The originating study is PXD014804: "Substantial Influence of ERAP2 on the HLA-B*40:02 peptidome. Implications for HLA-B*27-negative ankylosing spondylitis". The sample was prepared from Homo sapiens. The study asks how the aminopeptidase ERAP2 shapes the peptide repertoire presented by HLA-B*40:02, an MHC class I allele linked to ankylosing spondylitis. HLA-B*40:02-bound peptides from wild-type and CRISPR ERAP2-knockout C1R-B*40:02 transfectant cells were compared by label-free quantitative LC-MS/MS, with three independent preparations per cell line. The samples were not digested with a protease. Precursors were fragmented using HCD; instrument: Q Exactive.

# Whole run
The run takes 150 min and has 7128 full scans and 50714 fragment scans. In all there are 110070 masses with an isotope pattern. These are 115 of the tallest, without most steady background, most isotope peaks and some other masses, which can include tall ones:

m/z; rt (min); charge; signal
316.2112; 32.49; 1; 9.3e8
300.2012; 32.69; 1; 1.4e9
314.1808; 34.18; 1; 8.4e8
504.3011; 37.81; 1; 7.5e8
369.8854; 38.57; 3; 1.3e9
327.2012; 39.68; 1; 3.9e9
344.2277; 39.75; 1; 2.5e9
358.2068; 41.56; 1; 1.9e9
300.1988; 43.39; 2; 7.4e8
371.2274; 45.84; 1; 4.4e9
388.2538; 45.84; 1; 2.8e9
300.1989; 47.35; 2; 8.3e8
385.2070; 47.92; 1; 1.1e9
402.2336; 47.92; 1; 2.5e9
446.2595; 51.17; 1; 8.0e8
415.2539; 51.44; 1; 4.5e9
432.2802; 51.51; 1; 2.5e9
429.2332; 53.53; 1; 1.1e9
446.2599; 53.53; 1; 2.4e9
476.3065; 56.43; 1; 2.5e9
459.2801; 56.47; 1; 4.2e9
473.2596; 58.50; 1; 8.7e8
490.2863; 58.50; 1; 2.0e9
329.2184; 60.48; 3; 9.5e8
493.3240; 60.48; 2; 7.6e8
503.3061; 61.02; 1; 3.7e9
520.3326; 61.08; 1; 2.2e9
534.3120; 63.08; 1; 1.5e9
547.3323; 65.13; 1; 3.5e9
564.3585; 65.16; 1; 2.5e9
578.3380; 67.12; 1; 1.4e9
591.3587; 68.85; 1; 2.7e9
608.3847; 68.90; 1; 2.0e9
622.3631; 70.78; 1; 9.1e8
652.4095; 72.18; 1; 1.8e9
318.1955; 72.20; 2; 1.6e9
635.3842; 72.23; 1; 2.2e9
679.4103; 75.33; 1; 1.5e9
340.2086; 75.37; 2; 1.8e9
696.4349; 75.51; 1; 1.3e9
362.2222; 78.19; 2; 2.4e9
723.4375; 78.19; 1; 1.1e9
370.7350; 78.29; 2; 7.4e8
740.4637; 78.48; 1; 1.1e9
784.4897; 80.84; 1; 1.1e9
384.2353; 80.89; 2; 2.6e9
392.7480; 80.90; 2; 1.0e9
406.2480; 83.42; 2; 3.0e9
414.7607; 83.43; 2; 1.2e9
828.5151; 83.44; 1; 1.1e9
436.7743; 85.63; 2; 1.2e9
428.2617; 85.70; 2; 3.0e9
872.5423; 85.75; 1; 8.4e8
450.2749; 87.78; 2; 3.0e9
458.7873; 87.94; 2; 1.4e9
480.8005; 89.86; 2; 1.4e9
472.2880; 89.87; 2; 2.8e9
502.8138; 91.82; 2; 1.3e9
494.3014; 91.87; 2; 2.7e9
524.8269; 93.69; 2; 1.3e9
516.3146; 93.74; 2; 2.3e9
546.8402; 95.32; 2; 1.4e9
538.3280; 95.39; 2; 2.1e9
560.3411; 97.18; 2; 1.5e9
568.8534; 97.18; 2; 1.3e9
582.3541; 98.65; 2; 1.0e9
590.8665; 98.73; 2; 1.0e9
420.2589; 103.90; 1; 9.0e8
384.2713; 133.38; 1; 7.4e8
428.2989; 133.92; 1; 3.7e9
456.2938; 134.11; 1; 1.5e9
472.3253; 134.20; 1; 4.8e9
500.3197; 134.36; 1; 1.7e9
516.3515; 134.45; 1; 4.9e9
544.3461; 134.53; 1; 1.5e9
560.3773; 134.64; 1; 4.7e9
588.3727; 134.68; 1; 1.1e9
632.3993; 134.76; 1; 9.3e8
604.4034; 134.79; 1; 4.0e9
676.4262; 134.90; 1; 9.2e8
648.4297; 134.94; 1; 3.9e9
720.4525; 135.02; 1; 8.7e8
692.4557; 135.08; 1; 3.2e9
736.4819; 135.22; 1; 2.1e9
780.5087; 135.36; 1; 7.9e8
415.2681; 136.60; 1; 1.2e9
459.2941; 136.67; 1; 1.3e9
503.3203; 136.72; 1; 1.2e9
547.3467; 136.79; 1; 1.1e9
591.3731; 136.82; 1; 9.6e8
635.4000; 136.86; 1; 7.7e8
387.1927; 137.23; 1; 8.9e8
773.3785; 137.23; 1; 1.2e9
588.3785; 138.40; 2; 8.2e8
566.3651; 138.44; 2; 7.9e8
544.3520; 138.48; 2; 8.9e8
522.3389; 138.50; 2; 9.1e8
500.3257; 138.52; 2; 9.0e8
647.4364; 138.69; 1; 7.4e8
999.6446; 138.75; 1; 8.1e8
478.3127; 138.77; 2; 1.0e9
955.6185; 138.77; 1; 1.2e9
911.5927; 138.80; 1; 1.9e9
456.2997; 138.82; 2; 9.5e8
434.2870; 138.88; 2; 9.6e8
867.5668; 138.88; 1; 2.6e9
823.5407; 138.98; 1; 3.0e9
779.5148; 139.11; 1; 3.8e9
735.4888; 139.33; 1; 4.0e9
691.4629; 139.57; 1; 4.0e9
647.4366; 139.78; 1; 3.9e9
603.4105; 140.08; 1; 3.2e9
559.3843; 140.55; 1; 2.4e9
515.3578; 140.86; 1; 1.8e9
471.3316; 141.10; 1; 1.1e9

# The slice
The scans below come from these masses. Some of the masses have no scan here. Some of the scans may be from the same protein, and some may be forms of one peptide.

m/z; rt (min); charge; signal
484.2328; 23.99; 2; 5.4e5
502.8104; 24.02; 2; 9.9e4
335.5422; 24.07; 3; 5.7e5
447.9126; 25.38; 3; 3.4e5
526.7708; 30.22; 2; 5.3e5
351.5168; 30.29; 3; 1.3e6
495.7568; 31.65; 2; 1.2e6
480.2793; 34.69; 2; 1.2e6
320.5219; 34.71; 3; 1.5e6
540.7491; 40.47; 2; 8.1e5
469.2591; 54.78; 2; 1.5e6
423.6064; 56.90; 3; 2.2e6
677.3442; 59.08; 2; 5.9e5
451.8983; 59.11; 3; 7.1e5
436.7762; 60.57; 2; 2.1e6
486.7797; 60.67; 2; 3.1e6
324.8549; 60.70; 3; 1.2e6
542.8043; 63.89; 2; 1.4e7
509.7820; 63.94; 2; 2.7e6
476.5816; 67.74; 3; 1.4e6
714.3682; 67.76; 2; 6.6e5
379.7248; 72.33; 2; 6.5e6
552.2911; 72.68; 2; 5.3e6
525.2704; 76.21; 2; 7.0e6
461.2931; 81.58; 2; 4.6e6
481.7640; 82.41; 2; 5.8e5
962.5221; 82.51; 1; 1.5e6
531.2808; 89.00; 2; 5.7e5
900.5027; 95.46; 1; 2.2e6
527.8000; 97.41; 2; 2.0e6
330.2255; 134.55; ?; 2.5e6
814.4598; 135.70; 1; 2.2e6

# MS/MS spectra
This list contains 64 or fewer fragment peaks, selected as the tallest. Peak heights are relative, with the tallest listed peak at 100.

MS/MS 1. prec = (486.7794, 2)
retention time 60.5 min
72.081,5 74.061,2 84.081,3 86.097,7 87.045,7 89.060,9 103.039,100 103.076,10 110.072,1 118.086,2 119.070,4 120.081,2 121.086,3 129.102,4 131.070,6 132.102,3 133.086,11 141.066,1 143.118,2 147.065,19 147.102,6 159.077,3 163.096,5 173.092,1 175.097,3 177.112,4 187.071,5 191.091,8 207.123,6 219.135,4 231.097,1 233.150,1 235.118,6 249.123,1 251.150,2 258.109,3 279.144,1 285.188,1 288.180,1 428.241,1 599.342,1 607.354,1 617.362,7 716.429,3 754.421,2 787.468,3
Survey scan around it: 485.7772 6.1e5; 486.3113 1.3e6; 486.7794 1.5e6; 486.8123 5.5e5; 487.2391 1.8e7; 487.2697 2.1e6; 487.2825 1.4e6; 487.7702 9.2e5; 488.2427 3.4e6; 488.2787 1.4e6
Assignment: KEHLVFTV (confidence 0.90)
Annotation: 118.086: y1+ | 219.135: y2+ | 607.354: b5+ | 754.421: b6+ | 428.241: b7++ | 72.081: immonium V | 74.061: immonium T | 84.081: immonium K-NH3 | 86.097: immonium L/I | 110.072: immonium H | 120.081: immonium F

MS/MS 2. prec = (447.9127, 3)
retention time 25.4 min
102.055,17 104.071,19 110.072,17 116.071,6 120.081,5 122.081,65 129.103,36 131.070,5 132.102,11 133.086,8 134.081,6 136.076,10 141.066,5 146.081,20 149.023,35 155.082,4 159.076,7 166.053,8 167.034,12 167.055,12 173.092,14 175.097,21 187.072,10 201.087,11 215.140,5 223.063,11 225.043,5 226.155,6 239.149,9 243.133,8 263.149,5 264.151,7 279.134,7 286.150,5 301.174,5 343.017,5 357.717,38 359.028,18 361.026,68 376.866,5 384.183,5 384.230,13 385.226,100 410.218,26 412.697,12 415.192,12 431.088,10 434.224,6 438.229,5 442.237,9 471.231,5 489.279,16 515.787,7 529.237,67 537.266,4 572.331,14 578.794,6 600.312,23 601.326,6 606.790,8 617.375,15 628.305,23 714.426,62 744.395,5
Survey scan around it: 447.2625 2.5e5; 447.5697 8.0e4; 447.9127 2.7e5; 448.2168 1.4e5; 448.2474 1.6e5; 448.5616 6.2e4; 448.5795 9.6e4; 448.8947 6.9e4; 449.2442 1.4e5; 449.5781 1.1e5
Assignment: REENVPKNRSL (confidence 0.99)
Annotation: 132.102: y1+ | 489.279: y4+ | 617.375: y5+ | 714.426: y6+ | 357.717: y6++ | 286.150: b2+ | 415.192: b3+ | 529.237: b4+ | 628.305: b5+ | 600.312: a5+ | 442.237: precursor-NH3+++ | 102.055: immonium E

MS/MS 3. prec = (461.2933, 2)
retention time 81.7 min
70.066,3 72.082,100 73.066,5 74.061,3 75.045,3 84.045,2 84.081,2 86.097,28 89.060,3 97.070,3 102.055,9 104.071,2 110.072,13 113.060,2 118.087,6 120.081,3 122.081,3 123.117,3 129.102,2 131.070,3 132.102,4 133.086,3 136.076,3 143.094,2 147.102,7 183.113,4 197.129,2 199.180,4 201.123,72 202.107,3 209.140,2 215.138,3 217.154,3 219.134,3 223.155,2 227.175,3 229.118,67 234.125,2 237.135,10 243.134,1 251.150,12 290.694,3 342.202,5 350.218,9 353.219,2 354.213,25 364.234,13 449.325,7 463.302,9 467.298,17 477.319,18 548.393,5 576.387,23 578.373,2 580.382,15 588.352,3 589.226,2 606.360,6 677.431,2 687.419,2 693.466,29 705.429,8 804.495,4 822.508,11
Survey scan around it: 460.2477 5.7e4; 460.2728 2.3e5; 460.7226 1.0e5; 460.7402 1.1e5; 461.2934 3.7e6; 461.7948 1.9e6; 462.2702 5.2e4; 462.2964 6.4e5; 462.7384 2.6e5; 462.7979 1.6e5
Assignment: VEIILHVV (confidence 0.99)
Annotation: 118.087: y1+ | 217.154: y2+ | 354.213: y3+ | 467.298: y4+ | 580.382: y5+ | 290.694: y5++ | 693.466: y6+ | 822.508: y7+ | 229.118: b2+ | 342.202: b3+ | 705.429: b6+ | 353.219: b6++ | 804.495: b7+ | 687.419: b6-H2O+ | 201.123: a2+ | 677.431: a6+ | 199.180: internal II-CO | 209.140: internal HV-CO | 215.138: internal EI-CO | 223.155: internal LH-CO | 227.175: internal II | 237.135: internal HV | 243.134: internal EI | 251.150: internal LH | 350.218: internal LHV | 364.234: internal ILH | 463.302: internal ILHV | 477.319: internal IILH | 72.082: immonium V | 84.045: immonium E-H2O | 86.097: immonium L/I | 102.055: immonium E | 110.072: immonium H

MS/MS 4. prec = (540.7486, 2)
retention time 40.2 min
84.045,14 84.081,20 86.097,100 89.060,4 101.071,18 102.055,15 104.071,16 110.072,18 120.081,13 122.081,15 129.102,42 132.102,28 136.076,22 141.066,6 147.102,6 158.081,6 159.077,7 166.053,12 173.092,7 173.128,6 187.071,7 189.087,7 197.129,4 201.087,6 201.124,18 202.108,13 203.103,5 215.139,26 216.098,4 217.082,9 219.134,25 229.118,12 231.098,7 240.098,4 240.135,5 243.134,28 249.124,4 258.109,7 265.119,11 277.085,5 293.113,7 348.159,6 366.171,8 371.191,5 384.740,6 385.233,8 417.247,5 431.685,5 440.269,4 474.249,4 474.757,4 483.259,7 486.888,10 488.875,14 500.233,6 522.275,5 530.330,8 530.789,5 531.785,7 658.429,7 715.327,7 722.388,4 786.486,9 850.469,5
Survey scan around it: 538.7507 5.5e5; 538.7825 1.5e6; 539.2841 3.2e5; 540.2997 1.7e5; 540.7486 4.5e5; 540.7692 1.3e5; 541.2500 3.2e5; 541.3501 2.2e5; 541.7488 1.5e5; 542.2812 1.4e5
Assignment: IEQESQM[Oxidation]SL (confidence 0.99)
Annotation: 132.102: y1+ | 219.134: y2+ | 366.171: y3+ | 243.134: b2+ | 371.191: b3+ | 500.233: b4+ | 715.327: b6+ | 201.124: y2-H2O+ | 348.159: y3-H2O+ | 215.139: a2+ | 84.045: immonium E-H2O | 86.097: immonium L/I | 101.071: immonium Q | 102.055: immonium E

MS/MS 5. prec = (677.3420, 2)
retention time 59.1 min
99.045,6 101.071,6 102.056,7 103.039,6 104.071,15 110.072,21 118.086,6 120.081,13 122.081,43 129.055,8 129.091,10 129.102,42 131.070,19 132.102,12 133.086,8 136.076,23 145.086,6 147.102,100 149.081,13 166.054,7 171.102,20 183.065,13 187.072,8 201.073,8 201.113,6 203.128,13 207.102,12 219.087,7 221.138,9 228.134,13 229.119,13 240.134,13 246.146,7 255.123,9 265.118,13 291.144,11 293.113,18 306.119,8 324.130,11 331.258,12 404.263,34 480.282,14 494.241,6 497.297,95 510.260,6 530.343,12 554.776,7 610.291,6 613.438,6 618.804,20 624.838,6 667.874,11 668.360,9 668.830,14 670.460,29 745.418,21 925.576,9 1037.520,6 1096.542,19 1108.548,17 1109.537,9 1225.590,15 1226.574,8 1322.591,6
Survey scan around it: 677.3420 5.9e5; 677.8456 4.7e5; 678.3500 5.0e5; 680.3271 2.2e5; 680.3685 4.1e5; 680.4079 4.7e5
Assignment: KEFEDRGFVQV (confidence 0.90)
Annotation: 118.086: y1+ | 246.146: y2+ | 1096.542: y9+ | 1225.590: y10+ | 1108.548: b9+ | 554.776: b9++ | 618.804: b10++ | 228.134: y2-H2O+ | 229.119: y2-NH3+ | 240.134: b2-H2O+ | 610.291: b10-NH3++ | 668.830: precursor-NH3++ | 101.071: immonium Q | 102.056: immonium E | 120.081: immonium F

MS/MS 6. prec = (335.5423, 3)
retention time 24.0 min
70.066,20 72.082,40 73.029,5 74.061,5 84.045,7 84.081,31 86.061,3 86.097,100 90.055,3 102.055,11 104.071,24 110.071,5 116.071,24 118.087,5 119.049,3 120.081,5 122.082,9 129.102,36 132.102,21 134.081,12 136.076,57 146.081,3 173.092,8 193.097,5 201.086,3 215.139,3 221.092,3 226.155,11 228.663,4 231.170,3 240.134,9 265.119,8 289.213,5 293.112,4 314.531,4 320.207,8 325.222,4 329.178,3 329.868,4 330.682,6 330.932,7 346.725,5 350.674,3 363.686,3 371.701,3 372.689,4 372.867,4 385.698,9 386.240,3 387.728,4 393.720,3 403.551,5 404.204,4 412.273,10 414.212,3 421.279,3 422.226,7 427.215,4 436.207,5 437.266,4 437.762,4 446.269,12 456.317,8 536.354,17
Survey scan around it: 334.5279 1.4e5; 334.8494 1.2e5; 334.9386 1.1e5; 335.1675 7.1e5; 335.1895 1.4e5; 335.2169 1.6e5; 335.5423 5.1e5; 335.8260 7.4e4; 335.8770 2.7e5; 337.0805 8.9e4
Assignment: YEKKPKVL (confidence 0.98)
Annotation: 132.102: y1+ | 231.170: y2+ | 456.317: y4+ | 228.663: y4++ | 421.279: y7++ | 293.112: b2+ | 387.728: b6++ | 437.266: b7++ | 412.273: y7-H2O++ | 265.119: a2+ | 329.868: precursor-NH3+++ | 226.155: internal KP | 325.222: internal PKV | 386.240: internal EKK | 70.066: immonium P | 72.082: immonium V | 84.045: immonium E-H2O | 84.081: immonium K-NH3 | 86.097: immonium L/I | 102.055: immonium E | 136.076: immonium Y

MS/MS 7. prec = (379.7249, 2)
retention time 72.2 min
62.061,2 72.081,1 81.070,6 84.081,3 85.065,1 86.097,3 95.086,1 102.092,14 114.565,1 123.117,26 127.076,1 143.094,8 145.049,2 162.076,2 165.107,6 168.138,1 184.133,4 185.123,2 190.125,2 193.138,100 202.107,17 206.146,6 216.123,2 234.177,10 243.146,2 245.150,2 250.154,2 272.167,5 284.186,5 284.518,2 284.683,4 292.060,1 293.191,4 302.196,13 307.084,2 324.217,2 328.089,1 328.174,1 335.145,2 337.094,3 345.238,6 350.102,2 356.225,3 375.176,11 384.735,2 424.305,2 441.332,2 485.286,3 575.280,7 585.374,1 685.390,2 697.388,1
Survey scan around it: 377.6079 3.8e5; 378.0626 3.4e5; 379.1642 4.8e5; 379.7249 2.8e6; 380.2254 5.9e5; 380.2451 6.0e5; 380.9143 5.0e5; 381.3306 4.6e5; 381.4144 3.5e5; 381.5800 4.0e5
Assignment: unidentified

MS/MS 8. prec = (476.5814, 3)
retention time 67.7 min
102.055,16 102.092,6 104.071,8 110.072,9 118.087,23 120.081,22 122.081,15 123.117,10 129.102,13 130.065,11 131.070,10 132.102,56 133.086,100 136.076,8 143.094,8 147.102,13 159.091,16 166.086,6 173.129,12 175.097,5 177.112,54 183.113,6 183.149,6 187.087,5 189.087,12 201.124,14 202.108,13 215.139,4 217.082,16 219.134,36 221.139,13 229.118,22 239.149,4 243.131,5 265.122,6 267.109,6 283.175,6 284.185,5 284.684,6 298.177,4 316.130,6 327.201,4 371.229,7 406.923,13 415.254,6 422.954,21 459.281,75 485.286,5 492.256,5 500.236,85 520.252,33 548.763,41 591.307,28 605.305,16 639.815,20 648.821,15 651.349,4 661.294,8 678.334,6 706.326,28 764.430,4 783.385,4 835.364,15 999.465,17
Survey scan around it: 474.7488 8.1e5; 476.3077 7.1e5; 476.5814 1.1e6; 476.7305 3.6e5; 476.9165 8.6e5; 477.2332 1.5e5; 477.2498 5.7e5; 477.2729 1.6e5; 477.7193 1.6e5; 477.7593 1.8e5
Assignment: SEFEHRVNPLSL (confidence 0.90)
Annotation: 132.102: y1+ | 219.134: y2+ | 217.082: b2+ | 999.465: b8+ | 500.236: b8++ | 548.763: b9++ | 605.305: b10++ | 648.821: b11++ | 201.124: y2-H2O+ | 639.815: b11-H2O++ | 189.087: a2+ | 298.177: internal PLS | 102.055: immonium E | 110.072: immonium H | 120.081: immonium F

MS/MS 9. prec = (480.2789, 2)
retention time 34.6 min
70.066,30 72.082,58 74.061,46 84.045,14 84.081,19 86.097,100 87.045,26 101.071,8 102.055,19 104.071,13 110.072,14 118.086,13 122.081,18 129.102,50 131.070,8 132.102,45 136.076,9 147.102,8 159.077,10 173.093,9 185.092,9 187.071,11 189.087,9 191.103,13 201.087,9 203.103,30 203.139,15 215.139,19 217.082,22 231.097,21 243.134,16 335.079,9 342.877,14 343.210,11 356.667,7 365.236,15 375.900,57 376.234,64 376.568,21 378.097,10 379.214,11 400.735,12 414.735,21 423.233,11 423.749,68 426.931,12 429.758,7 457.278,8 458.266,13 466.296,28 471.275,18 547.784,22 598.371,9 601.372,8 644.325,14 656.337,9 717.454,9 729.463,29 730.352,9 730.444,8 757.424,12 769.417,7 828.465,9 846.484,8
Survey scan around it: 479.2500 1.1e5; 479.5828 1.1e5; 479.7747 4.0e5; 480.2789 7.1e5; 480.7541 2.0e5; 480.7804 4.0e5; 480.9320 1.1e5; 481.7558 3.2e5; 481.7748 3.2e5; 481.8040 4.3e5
Assignment: TEKRIEAL (confidence 0.98)
Annotation: 132.102: y1+ | 203.139: y2+ | 601.372: y5+ | 729.463: y6+ | 365.236: y6++ | 429.758: y7++ | 231.097: b2+ | 757.424: b6+ | 379.214: b6++ | 828.465: b7+ | 414.735: b7++ | 74.061: a1+ | 203.103: a2+ | 471.275: precursor-H2O++ | 84.045: immonium E-H2O | 84.081: immonium K-NH3 | 86.097: immonium L/I | 102.055: immonium E

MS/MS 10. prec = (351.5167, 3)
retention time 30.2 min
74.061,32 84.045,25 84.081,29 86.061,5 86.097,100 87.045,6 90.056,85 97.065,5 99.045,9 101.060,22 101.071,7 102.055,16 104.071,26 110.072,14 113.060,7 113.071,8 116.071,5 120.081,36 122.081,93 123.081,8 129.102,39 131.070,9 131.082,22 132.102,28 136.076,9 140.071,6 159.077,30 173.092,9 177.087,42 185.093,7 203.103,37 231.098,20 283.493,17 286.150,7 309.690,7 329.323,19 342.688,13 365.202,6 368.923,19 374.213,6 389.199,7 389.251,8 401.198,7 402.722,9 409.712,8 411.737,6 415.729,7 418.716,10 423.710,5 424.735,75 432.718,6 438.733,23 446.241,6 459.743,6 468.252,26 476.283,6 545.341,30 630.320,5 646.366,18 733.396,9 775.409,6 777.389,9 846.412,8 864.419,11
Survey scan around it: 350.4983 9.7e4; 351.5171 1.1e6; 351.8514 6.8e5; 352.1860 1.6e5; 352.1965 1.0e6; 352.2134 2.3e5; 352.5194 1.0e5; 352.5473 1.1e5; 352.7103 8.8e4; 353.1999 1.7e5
Assignment: TEKRDFVSA (confidence 0.99)
Annotation: 90.056: y1+ | 177.087: y2+ | 231.098: b2+ | 630.320: b5+ | 777.389: b6+ | 389.199: b6++ | 438.733: b7++ | 159.077: y2-H2O+ | 402.722: y7-H2O++ | 74.061: a1+ | 203.103: a2+ | 84.045: immonium E-H2O | 84.081: immonium K-NH3 | 102.055: immonium E | 120.081: immonium F

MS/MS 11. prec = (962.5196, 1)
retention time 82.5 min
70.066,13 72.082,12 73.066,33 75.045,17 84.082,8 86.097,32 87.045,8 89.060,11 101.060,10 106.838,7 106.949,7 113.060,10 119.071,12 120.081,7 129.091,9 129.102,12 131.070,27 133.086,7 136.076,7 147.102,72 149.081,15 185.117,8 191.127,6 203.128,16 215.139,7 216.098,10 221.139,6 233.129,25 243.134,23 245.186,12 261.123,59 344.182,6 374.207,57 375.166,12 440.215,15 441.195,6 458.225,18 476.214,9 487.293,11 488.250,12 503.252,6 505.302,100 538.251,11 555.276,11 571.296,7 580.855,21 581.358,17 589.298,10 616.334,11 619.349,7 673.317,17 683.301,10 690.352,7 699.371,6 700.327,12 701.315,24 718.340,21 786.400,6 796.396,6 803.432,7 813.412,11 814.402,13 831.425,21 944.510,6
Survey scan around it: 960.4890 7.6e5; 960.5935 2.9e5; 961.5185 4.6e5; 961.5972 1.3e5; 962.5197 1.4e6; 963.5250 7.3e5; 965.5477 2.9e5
Assignment: LETNPYLL (confidence 0.99)
Annotation: 245.186: y2+ | 505.302: y4+ | 619.349: y5+ | 243.134: b2+ | 344.182: b3+ | 458.225: b4+ | 555.276: b5+ | 718.340: b6+ | 831.425: b7+ | 487.293: y4-H2O+ | 440.215: b4-H2O+ | 441.195: b4-NH3+ | 538.251: b5-NH3+ | 700.327: b6-H2O+ | 701.315: b6-NH3+ | 813.412: b7-H2O+ | 814.402: b7-NH3+ | 215.139: a2+ | 803.432: a7+ | 944.510: precursor-H2O+ | 374.207: internal PYL | 375.166: internal NPY | 476.214: internal TNPY | 488.250: internal NPYL | 70.066: immonium P | 86.097: immonium L/I | 136.076: immonium Y

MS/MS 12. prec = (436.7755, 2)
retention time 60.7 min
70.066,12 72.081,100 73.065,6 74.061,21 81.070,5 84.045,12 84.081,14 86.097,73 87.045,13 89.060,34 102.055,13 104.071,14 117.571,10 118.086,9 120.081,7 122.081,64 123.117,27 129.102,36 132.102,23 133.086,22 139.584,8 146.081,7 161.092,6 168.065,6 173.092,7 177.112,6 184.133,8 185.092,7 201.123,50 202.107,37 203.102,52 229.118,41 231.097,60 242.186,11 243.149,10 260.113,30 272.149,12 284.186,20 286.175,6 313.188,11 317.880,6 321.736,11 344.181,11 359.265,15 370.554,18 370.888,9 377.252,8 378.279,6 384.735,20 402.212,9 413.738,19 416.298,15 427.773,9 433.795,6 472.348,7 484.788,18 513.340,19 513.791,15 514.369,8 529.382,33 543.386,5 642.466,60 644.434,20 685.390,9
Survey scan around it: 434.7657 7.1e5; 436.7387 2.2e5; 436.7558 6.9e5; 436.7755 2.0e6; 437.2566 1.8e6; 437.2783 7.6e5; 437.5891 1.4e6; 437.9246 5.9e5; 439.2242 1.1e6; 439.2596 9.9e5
Assignment: VETAIKVL (confidence 0.99)
Annotation: 132.102: y1+ | 359.265: y3+ | 472.348: y4+ | 543.386: y5+ | 644.434: y6+ | 229.118: b2+ | 201.123: a2+ | 427.773: precursor-H2O++ | 286.175: internal TAI | 72.081: immonium V | 74.061: immonium T | 84.045: immonium E-H2O | 84.081: immonium K-NH3 | 86.097: immonium L/I | 102.055: immonium E

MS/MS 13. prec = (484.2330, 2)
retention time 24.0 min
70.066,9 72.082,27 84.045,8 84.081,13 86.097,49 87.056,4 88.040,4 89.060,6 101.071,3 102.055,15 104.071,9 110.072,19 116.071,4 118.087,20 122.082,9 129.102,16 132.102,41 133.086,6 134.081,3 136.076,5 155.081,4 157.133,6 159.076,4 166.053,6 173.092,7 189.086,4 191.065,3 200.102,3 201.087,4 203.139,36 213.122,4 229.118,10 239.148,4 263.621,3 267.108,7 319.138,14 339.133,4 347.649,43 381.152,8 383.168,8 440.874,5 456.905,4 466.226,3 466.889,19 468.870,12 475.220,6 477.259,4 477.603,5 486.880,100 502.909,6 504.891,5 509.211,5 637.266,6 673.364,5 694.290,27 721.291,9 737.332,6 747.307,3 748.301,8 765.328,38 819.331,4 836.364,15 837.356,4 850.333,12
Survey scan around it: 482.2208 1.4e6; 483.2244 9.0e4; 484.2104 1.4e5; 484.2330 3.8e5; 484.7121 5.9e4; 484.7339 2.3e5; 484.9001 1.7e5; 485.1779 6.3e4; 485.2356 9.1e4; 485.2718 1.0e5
Assignment: HEQNQGAAL (confidence 0.99)
Annotation: 132.102: y1+ | 203.139: y2+ | 267.108: b2+ | 509.211: b4+ | 637.266: b5+ | 319.138: b5++ | 694.290: b6+ | 347.649: b6++ | 765.328: b7+ | 383.168: b7++ | 836.364: b8+ | 339.133: b6-NH3++ | 748.301: b7-NH3+ | 819.331: b8-NH3+ | 737.332: a7+ | 200.102: internal GAA | 84.045: immonium E-H2O | 86.097: immonium L/I | 87.056: immonium N | 101.071: immonium Q | 102.055: immonium E | 110.072: immonium H

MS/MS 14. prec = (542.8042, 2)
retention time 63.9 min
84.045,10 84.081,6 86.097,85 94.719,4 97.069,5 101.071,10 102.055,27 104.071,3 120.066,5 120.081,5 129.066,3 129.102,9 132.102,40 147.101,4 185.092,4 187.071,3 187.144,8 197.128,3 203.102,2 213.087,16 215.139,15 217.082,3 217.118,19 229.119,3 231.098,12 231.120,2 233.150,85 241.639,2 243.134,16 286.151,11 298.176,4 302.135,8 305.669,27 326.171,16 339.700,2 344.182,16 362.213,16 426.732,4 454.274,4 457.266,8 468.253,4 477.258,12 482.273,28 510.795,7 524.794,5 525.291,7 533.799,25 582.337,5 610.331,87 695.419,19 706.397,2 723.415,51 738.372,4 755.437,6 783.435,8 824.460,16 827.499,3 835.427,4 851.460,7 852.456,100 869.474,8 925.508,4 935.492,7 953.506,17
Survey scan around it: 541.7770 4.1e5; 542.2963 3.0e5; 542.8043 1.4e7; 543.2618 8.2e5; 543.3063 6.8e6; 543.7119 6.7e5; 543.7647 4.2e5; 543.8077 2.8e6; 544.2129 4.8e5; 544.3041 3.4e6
Assignment: REPVQLETL (confidence 0.99)
Annotation: 132.102: y1+ | 233.150: y2+ | 286.151: b2+ | 482.273: b4+ | 241.639: b4++ | 610.331: b5+ | 305.669: b5++ | 723.415: b6+ | 362.213: b6++ | 852.456: b7+ | 426.732: b7++ | 953.506: b8+ | 477.258: b8++ | 215.139: y2-H2O+ | 344.182: y3-H2O+ | 457.266: y4-H2O+ | 835.427: b7-NH3+ | 935.492: b8-H2O+ | 468.253: b8-H2O++ | 454.274: a4+ | 582.337: a5+ | 695.419: a6+ | 824.460: a7+ | 925.508: a8+ | 533.799: precursor-H2O++ | 197.128: internal PV | 203.102: internal ET-CO | 213.087: internal ET-H2O | 231.098: internal ET | 243.134: internal LE | 326.171: internal EPV | 84.045: immonium E-H2O | 86.097: immonium L/I | 101.071: immonium Q | 102.055: immonium E

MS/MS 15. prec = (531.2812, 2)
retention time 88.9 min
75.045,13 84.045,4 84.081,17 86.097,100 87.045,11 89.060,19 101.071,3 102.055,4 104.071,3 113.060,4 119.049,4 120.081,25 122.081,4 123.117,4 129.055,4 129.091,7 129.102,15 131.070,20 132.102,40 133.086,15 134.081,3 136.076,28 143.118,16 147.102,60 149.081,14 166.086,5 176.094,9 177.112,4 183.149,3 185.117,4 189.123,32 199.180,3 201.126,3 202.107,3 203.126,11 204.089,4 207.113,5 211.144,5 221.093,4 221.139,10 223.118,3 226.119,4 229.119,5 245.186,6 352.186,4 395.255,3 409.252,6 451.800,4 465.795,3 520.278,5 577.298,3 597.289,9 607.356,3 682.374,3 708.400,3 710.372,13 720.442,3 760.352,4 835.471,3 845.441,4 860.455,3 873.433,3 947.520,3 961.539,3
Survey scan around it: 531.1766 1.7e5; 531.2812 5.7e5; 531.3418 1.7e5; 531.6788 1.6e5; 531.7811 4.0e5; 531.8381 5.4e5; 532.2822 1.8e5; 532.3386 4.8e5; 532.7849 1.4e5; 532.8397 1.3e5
Assignment: [Gln->pyro-Glu]-QEIKDIYGL (confidence 0.95)
Annotation: 132.102: y1+ | 189.123: y2+ | 352.186: y3+ | 708.400: y6+ | 597.289: b5+ | 710.372: b6+ | 873.433: b7+ | 84.045: a1+ | 682.374: a6+ | 845.441: a7+ | 520.278: internal KDIY | 84.081: immonium K-NH3 | 86.097: immonium L/I | 101.071: immonium Q | 102.055: immonium E | 136.076: immonium Y

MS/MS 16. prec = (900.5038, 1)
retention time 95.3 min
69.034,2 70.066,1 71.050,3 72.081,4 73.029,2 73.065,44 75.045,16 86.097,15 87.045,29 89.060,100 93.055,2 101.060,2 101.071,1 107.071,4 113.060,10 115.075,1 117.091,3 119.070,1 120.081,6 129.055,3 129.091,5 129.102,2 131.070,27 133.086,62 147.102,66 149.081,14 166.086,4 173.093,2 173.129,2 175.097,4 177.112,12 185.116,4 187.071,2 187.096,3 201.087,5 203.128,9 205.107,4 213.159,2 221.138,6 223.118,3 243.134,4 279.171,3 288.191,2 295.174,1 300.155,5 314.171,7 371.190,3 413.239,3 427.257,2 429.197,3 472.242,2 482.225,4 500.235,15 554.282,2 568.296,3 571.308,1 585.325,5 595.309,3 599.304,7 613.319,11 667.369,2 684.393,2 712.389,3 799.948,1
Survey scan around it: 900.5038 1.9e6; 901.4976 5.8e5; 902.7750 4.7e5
Assignment: GELEAIVGL (confidence 0.75); or VDVGELVGL (confidence 0.10)
The evidence is split between these peptides.
Annotation (top candidate): 288.191: y3+ | 187.071: b2+ | 300.155: b3+ | 429.197: b4+ | 500.235: b5+ | 613.319: b6+ | 712.389: b7+ | 482.225: b5-H2O+ | 595.309: b6-H2O+ | 472.242: a5+ | 585.325: a6+ | 684.393: a7+ | 72.081: immonium V | 86.097: immonium L/I

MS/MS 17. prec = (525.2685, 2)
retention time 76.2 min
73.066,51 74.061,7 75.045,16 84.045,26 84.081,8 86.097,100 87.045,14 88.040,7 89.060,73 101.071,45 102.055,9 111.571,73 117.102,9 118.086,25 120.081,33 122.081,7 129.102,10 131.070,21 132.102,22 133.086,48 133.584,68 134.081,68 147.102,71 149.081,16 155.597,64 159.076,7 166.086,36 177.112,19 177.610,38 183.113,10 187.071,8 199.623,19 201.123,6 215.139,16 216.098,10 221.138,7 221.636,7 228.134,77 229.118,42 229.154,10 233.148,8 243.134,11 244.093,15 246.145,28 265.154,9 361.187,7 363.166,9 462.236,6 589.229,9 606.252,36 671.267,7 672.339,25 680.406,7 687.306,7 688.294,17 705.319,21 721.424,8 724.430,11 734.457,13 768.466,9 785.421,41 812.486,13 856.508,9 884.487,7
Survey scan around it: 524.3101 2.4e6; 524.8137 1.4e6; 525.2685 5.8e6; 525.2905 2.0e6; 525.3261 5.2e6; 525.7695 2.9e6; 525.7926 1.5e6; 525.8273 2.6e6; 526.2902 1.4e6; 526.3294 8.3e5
Assignment: NETNFVVQV (confidence 0.99)
Annotation: 118.086: y1+ | 246.145: y2+ | 244.093: b2+ | 606.252: b5+ | 705.319: b6+ | 228.134: y2-H2O+ | 229.118: y2-NH3+ | 589.229: b5-NH3+ | 687.306: b6-H2O+ | 688.294: b6-NH3+ | 216.098: a2+ | 74.061: immonium T | 84.045: immonium E-H2O | 101.071: immonium Q | 102.055: immonium E | 120.081: immonium F

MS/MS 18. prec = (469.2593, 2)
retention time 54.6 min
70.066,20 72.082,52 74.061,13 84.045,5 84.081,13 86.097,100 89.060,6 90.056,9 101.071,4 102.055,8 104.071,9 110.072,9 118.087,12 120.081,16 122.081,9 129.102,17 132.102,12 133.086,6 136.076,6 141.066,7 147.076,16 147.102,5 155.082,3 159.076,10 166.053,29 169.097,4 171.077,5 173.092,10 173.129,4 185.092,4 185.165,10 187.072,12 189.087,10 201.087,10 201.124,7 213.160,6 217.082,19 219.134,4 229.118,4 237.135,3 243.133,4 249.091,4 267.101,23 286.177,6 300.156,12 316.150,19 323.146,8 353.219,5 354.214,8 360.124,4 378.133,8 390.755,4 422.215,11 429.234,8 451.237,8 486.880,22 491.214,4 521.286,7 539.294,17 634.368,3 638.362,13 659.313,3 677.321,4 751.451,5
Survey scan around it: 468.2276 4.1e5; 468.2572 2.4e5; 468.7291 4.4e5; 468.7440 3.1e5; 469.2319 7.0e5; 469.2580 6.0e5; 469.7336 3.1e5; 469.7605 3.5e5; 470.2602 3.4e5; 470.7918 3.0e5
Assignment: ADLVNAHVV (confidence 0.98)
Annotation: 118.087: y1+ | 354.214: y3+ | 539.294: y5+ | 638.362: y6+ | 751.451: y7+ | 187.072: b2+ | 300.156: b3+ | 159.076: a2+ | 323.146: internal NAH | 422.215: internal VNAH | 72.082: immonium V | 86.097: immonium L/I | 110.072: immonium H

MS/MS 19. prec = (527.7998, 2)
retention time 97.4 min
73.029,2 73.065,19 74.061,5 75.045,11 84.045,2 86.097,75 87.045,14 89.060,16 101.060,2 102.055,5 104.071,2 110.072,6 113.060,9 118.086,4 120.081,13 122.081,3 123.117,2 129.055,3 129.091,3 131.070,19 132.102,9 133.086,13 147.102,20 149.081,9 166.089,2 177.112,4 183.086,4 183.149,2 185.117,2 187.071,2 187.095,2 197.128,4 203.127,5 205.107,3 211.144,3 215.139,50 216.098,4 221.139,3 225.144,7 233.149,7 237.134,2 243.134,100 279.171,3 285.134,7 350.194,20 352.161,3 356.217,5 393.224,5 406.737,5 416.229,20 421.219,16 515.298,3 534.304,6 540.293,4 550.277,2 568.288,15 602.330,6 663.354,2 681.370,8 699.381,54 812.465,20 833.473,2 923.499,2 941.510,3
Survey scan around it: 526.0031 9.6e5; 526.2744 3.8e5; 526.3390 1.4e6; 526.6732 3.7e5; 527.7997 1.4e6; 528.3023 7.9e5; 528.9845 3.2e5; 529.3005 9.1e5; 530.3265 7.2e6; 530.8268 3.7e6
Assignment: LELPSVHFL (confidence 0.99)
Annotation: 132.102: y1+ | 279.171: y2+ | 416.229: y3+ | 515.298: y4+ | 602.330: y5+ | 699.381: y6+ | 350.194: y6++ | 812.465: y7+ | 406.737: y7++ | 941.510: y8+ | 243.134: b2+ | 356.217: b3+ | 923.499: b8+ | 681.370: y6-H2O+ | 215.139: a2+ | 183.149: internal LP-CO | 211.144: internal LP | 237.134: internal VH | 285.134: internal HF | 421.219: internal PSVH | 568.288: internal PSVHF | 84.045: immonium E-H2O | 86.097: immonium L/I | 102.055: immonium E | 110.072: immonium H | 120.081: immonium F

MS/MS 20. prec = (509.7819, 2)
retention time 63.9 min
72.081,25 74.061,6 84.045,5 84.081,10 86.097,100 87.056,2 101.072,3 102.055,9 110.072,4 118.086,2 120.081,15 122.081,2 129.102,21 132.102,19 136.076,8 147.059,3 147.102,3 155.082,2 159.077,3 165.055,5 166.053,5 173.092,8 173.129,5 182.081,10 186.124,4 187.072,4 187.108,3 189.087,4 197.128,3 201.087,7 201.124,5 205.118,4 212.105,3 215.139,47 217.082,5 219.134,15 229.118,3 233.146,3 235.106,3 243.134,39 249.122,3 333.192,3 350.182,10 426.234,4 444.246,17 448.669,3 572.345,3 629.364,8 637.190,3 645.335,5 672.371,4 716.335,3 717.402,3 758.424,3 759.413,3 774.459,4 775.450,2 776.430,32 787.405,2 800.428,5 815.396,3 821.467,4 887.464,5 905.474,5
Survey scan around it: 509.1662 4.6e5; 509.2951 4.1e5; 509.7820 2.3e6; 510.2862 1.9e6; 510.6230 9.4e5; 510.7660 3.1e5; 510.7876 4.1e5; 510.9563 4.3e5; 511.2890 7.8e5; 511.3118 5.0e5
Assignment: LEFGKPNTL (confidence 0.99)
Annotation: 132.102: y1+ | 444.246: y4+ | 572.345: y5+ | 629.364: y6+ | 776.430: y7+ | 905.474: y8+ | 243.134: b2+ | 672.371: b6+ | 887.464: b8+ | 426.234: y4-H2O+ | 758.424: y7-H2O+ | 215.139: a2+ | 186.124: internal GK | 212.105: internal PN | 333.192: internal FGK | 74.061: immonium T | 84.045: immonium E-H2O | 84.081: immonium K-NH3 | 86.097: immonium L/I | 87.056: immonium N | 102.055: immonium E | 120.081: immonium F

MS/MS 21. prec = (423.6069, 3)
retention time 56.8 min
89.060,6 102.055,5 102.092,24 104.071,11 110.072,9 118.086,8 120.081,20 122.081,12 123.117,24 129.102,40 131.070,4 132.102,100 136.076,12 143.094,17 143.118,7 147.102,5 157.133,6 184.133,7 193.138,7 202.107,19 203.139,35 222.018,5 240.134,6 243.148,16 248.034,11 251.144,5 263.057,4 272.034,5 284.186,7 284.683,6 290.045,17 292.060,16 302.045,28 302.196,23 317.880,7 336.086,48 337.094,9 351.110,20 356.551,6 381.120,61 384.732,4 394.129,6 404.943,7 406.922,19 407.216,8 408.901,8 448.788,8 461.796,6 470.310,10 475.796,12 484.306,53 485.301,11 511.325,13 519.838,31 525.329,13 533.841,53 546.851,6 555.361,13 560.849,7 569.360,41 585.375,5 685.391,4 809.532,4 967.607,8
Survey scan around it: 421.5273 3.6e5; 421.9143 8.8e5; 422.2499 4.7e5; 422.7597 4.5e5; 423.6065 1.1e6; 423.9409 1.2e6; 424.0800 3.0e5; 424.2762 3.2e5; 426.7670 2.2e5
Assignment: KEKRLLQAVAL (confidence 0.90)
Annotation: 132.102: y1+ | 203.139: y2+ | 448.788: b7++ | 967.607: b8+ | 484.306: b8++ | 533.841: b9++ | 569.360: b10++ | 240.134: b2-H2O+ | 475.796: b8-NH3++ | 525.329: b9-NH3++ | 560.849: b10-NH3++ | 102.055: immonium E

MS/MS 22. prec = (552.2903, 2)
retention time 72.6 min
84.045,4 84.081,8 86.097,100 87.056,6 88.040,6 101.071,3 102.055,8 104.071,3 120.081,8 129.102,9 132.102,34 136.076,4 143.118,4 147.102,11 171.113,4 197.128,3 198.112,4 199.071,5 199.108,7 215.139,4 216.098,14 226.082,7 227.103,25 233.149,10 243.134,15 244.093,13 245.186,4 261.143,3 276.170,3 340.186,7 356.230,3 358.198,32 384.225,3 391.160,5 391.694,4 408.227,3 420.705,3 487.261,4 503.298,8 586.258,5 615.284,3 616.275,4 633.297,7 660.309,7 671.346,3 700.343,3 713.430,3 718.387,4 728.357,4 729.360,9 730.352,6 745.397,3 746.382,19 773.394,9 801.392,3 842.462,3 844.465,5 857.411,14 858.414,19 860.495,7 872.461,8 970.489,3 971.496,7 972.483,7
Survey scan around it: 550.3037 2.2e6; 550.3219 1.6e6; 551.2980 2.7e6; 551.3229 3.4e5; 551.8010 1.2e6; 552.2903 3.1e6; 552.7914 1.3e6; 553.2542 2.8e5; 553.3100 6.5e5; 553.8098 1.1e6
Assignment: NEFKNIPEI (confidence 0.99)
Annotation: 132.102: y1+ | 261.143: y2+ | 358.198: y3+ | 713.430: y6+ | 860.495: y7+ | 244.093: b2+ | 391.160: b3+ | 633.297: b5+ | 746.382: b6+ | 972.483: b8+ | 243.134: y2-H2O+ | 340.186: y3-H2O+ | 842.462: y7-H2O+ | 226.082: b2-H2O+ | 615.284: b5-H2O+ | 616.275: b5-NH3+ | 729.360: b6-NH3+ | 87.056: a1+ | 216.098: a2+ | 718.387: a6+ | 199.108: internal PE-CO | 227.103: internal PE | 276.170: internal FK | 356.230: internal KNI | 503.298: internal FKNI | 84.045: immonium E-H2O | 84.081: immonium K-NH3 | 86.097: immonium L/I | 102.055: immonium E | 120.081: immonium F

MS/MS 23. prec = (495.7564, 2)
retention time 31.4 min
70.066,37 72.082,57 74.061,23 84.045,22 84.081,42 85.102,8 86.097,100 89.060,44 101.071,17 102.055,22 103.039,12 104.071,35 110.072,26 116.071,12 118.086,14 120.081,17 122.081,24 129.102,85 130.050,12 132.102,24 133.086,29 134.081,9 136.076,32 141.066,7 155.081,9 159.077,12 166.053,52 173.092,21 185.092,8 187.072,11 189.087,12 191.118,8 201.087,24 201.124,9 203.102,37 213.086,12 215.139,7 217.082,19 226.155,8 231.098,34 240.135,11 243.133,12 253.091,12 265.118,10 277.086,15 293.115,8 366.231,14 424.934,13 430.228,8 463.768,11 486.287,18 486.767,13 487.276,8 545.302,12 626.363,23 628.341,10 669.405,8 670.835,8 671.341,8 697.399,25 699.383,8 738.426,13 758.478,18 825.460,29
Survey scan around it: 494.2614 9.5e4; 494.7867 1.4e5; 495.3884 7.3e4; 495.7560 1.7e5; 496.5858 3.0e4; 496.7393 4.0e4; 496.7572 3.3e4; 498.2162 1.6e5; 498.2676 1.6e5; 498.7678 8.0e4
Assignment: GEARVLAQM[Oxidation] (confidence 0.98)
Annotation: 166.053: y1+ | 187.072: b2+ | 626.363: b6+ | 697.399: b7+ | 825.460: b8+ | 277.086: y2-NH3+ | 159.077: a2+ | 669.405: a7+ | 72.082: immonium V | 84.045: immonium E-H2O | 86.097: immonium L/I | 101.071: immonium Q | 102.055: immonium E

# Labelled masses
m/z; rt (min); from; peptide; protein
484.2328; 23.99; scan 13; HEQNQGAAL; HLA-DMA
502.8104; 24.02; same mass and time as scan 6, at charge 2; YEKKPKVL; EPC1
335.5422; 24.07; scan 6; YEKKPKVL; EPC1
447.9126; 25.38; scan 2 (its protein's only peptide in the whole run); REENVPKNRSL; PTPRN2 (rests on one peptide)
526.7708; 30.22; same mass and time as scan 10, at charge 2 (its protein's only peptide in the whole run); TEKRDFVSA; CLCN7 (rests on one peptide)
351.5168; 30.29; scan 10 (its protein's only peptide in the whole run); TEKRDFVSA; CLCN7 (rests on one peptide)
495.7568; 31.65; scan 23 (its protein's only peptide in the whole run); GEARVLAQM[Oxidation]; TMEM94 (rests on one peptide)
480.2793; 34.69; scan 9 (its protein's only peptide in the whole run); TEKRIEAL; CHMP7 (rests on one peptide)
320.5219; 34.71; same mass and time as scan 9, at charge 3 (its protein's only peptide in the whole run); TEKRIEAL; CHMP7 (rests on one peptide)
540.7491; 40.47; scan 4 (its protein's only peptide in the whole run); IEQESQM[Oxidation]SL; PMS1 (rests on one peptide)
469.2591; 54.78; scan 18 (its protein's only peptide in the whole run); ADLVNAHVV; UMPS (rests on one peptide)
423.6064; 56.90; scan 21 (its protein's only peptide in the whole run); KEKRLLQAVAL; GALNT10 (rests on one peptide)
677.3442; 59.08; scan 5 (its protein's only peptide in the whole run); KEFEDRGFVQV; RARS1 (rests on one peptide)
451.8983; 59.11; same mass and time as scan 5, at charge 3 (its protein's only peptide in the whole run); KEFEDRGFVQV; RARS1 (rests on one peptide)
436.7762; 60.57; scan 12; VETAIKVL; VPS11
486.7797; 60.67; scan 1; KEHLVFTV; MALT1
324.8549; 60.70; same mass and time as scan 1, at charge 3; KEHLVFTV; MALT1
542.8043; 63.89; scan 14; REPVQLETL; SNRPD1
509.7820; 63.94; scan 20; LEFGKPNTL; HLA-DMA
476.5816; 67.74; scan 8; SEFEHRVNPLSL; PSMD13
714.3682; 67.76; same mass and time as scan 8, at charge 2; SEFEHRVNPLSL; PSMD13
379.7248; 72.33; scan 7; unknown; -
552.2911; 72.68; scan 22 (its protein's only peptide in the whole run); NEFKNIPEI; CXorf38 (rests on one peptide)
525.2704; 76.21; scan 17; NETNFVVQV; CLPTM1
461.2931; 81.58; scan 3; VEIILHVV; PSMD13
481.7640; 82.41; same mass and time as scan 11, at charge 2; LETNPYLL; CLPTM1
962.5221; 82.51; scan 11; LETNPYLL; CLPTM1
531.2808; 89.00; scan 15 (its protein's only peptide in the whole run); [Gln->pyro-Glu]-QEIKDIYGL; LDAH (rests on one peptide)
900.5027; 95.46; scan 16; GELEAIVGL (uncertain); EEF2K, if the peptide is right
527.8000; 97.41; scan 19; LELPSVHFL; VPS11
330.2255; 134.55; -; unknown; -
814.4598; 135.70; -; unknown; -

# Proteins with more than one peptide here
- Scans 3 and 8: 2 peptides of 26S proteasome non-ATPase regulatory subunit 13 (PSMD13, Q9UNM6). These scans cover residues 65-84 of its 376 residues.
- Scans 11 and 17: 2 peptides of Putative lipid scramblase CLPTM1 (CLPTM1, O96005). These scans cover residues 350-357 and 413-421 of its 669 residues.
- Scans 12 and 19: 2 peptides of Vacuolar protein sorting-associated protein 11 homolog (VPS11, Q9H270). These scans cover residues 486-493 and 829-837 of its 941 residues.
- Scans 13 and 20: 2 peptides of HLA class II histocompatibility antigen, DM alpha chain (HLA-DMA, P28067). These scans cover residues 3-11 and 137-145 of its 261 residues.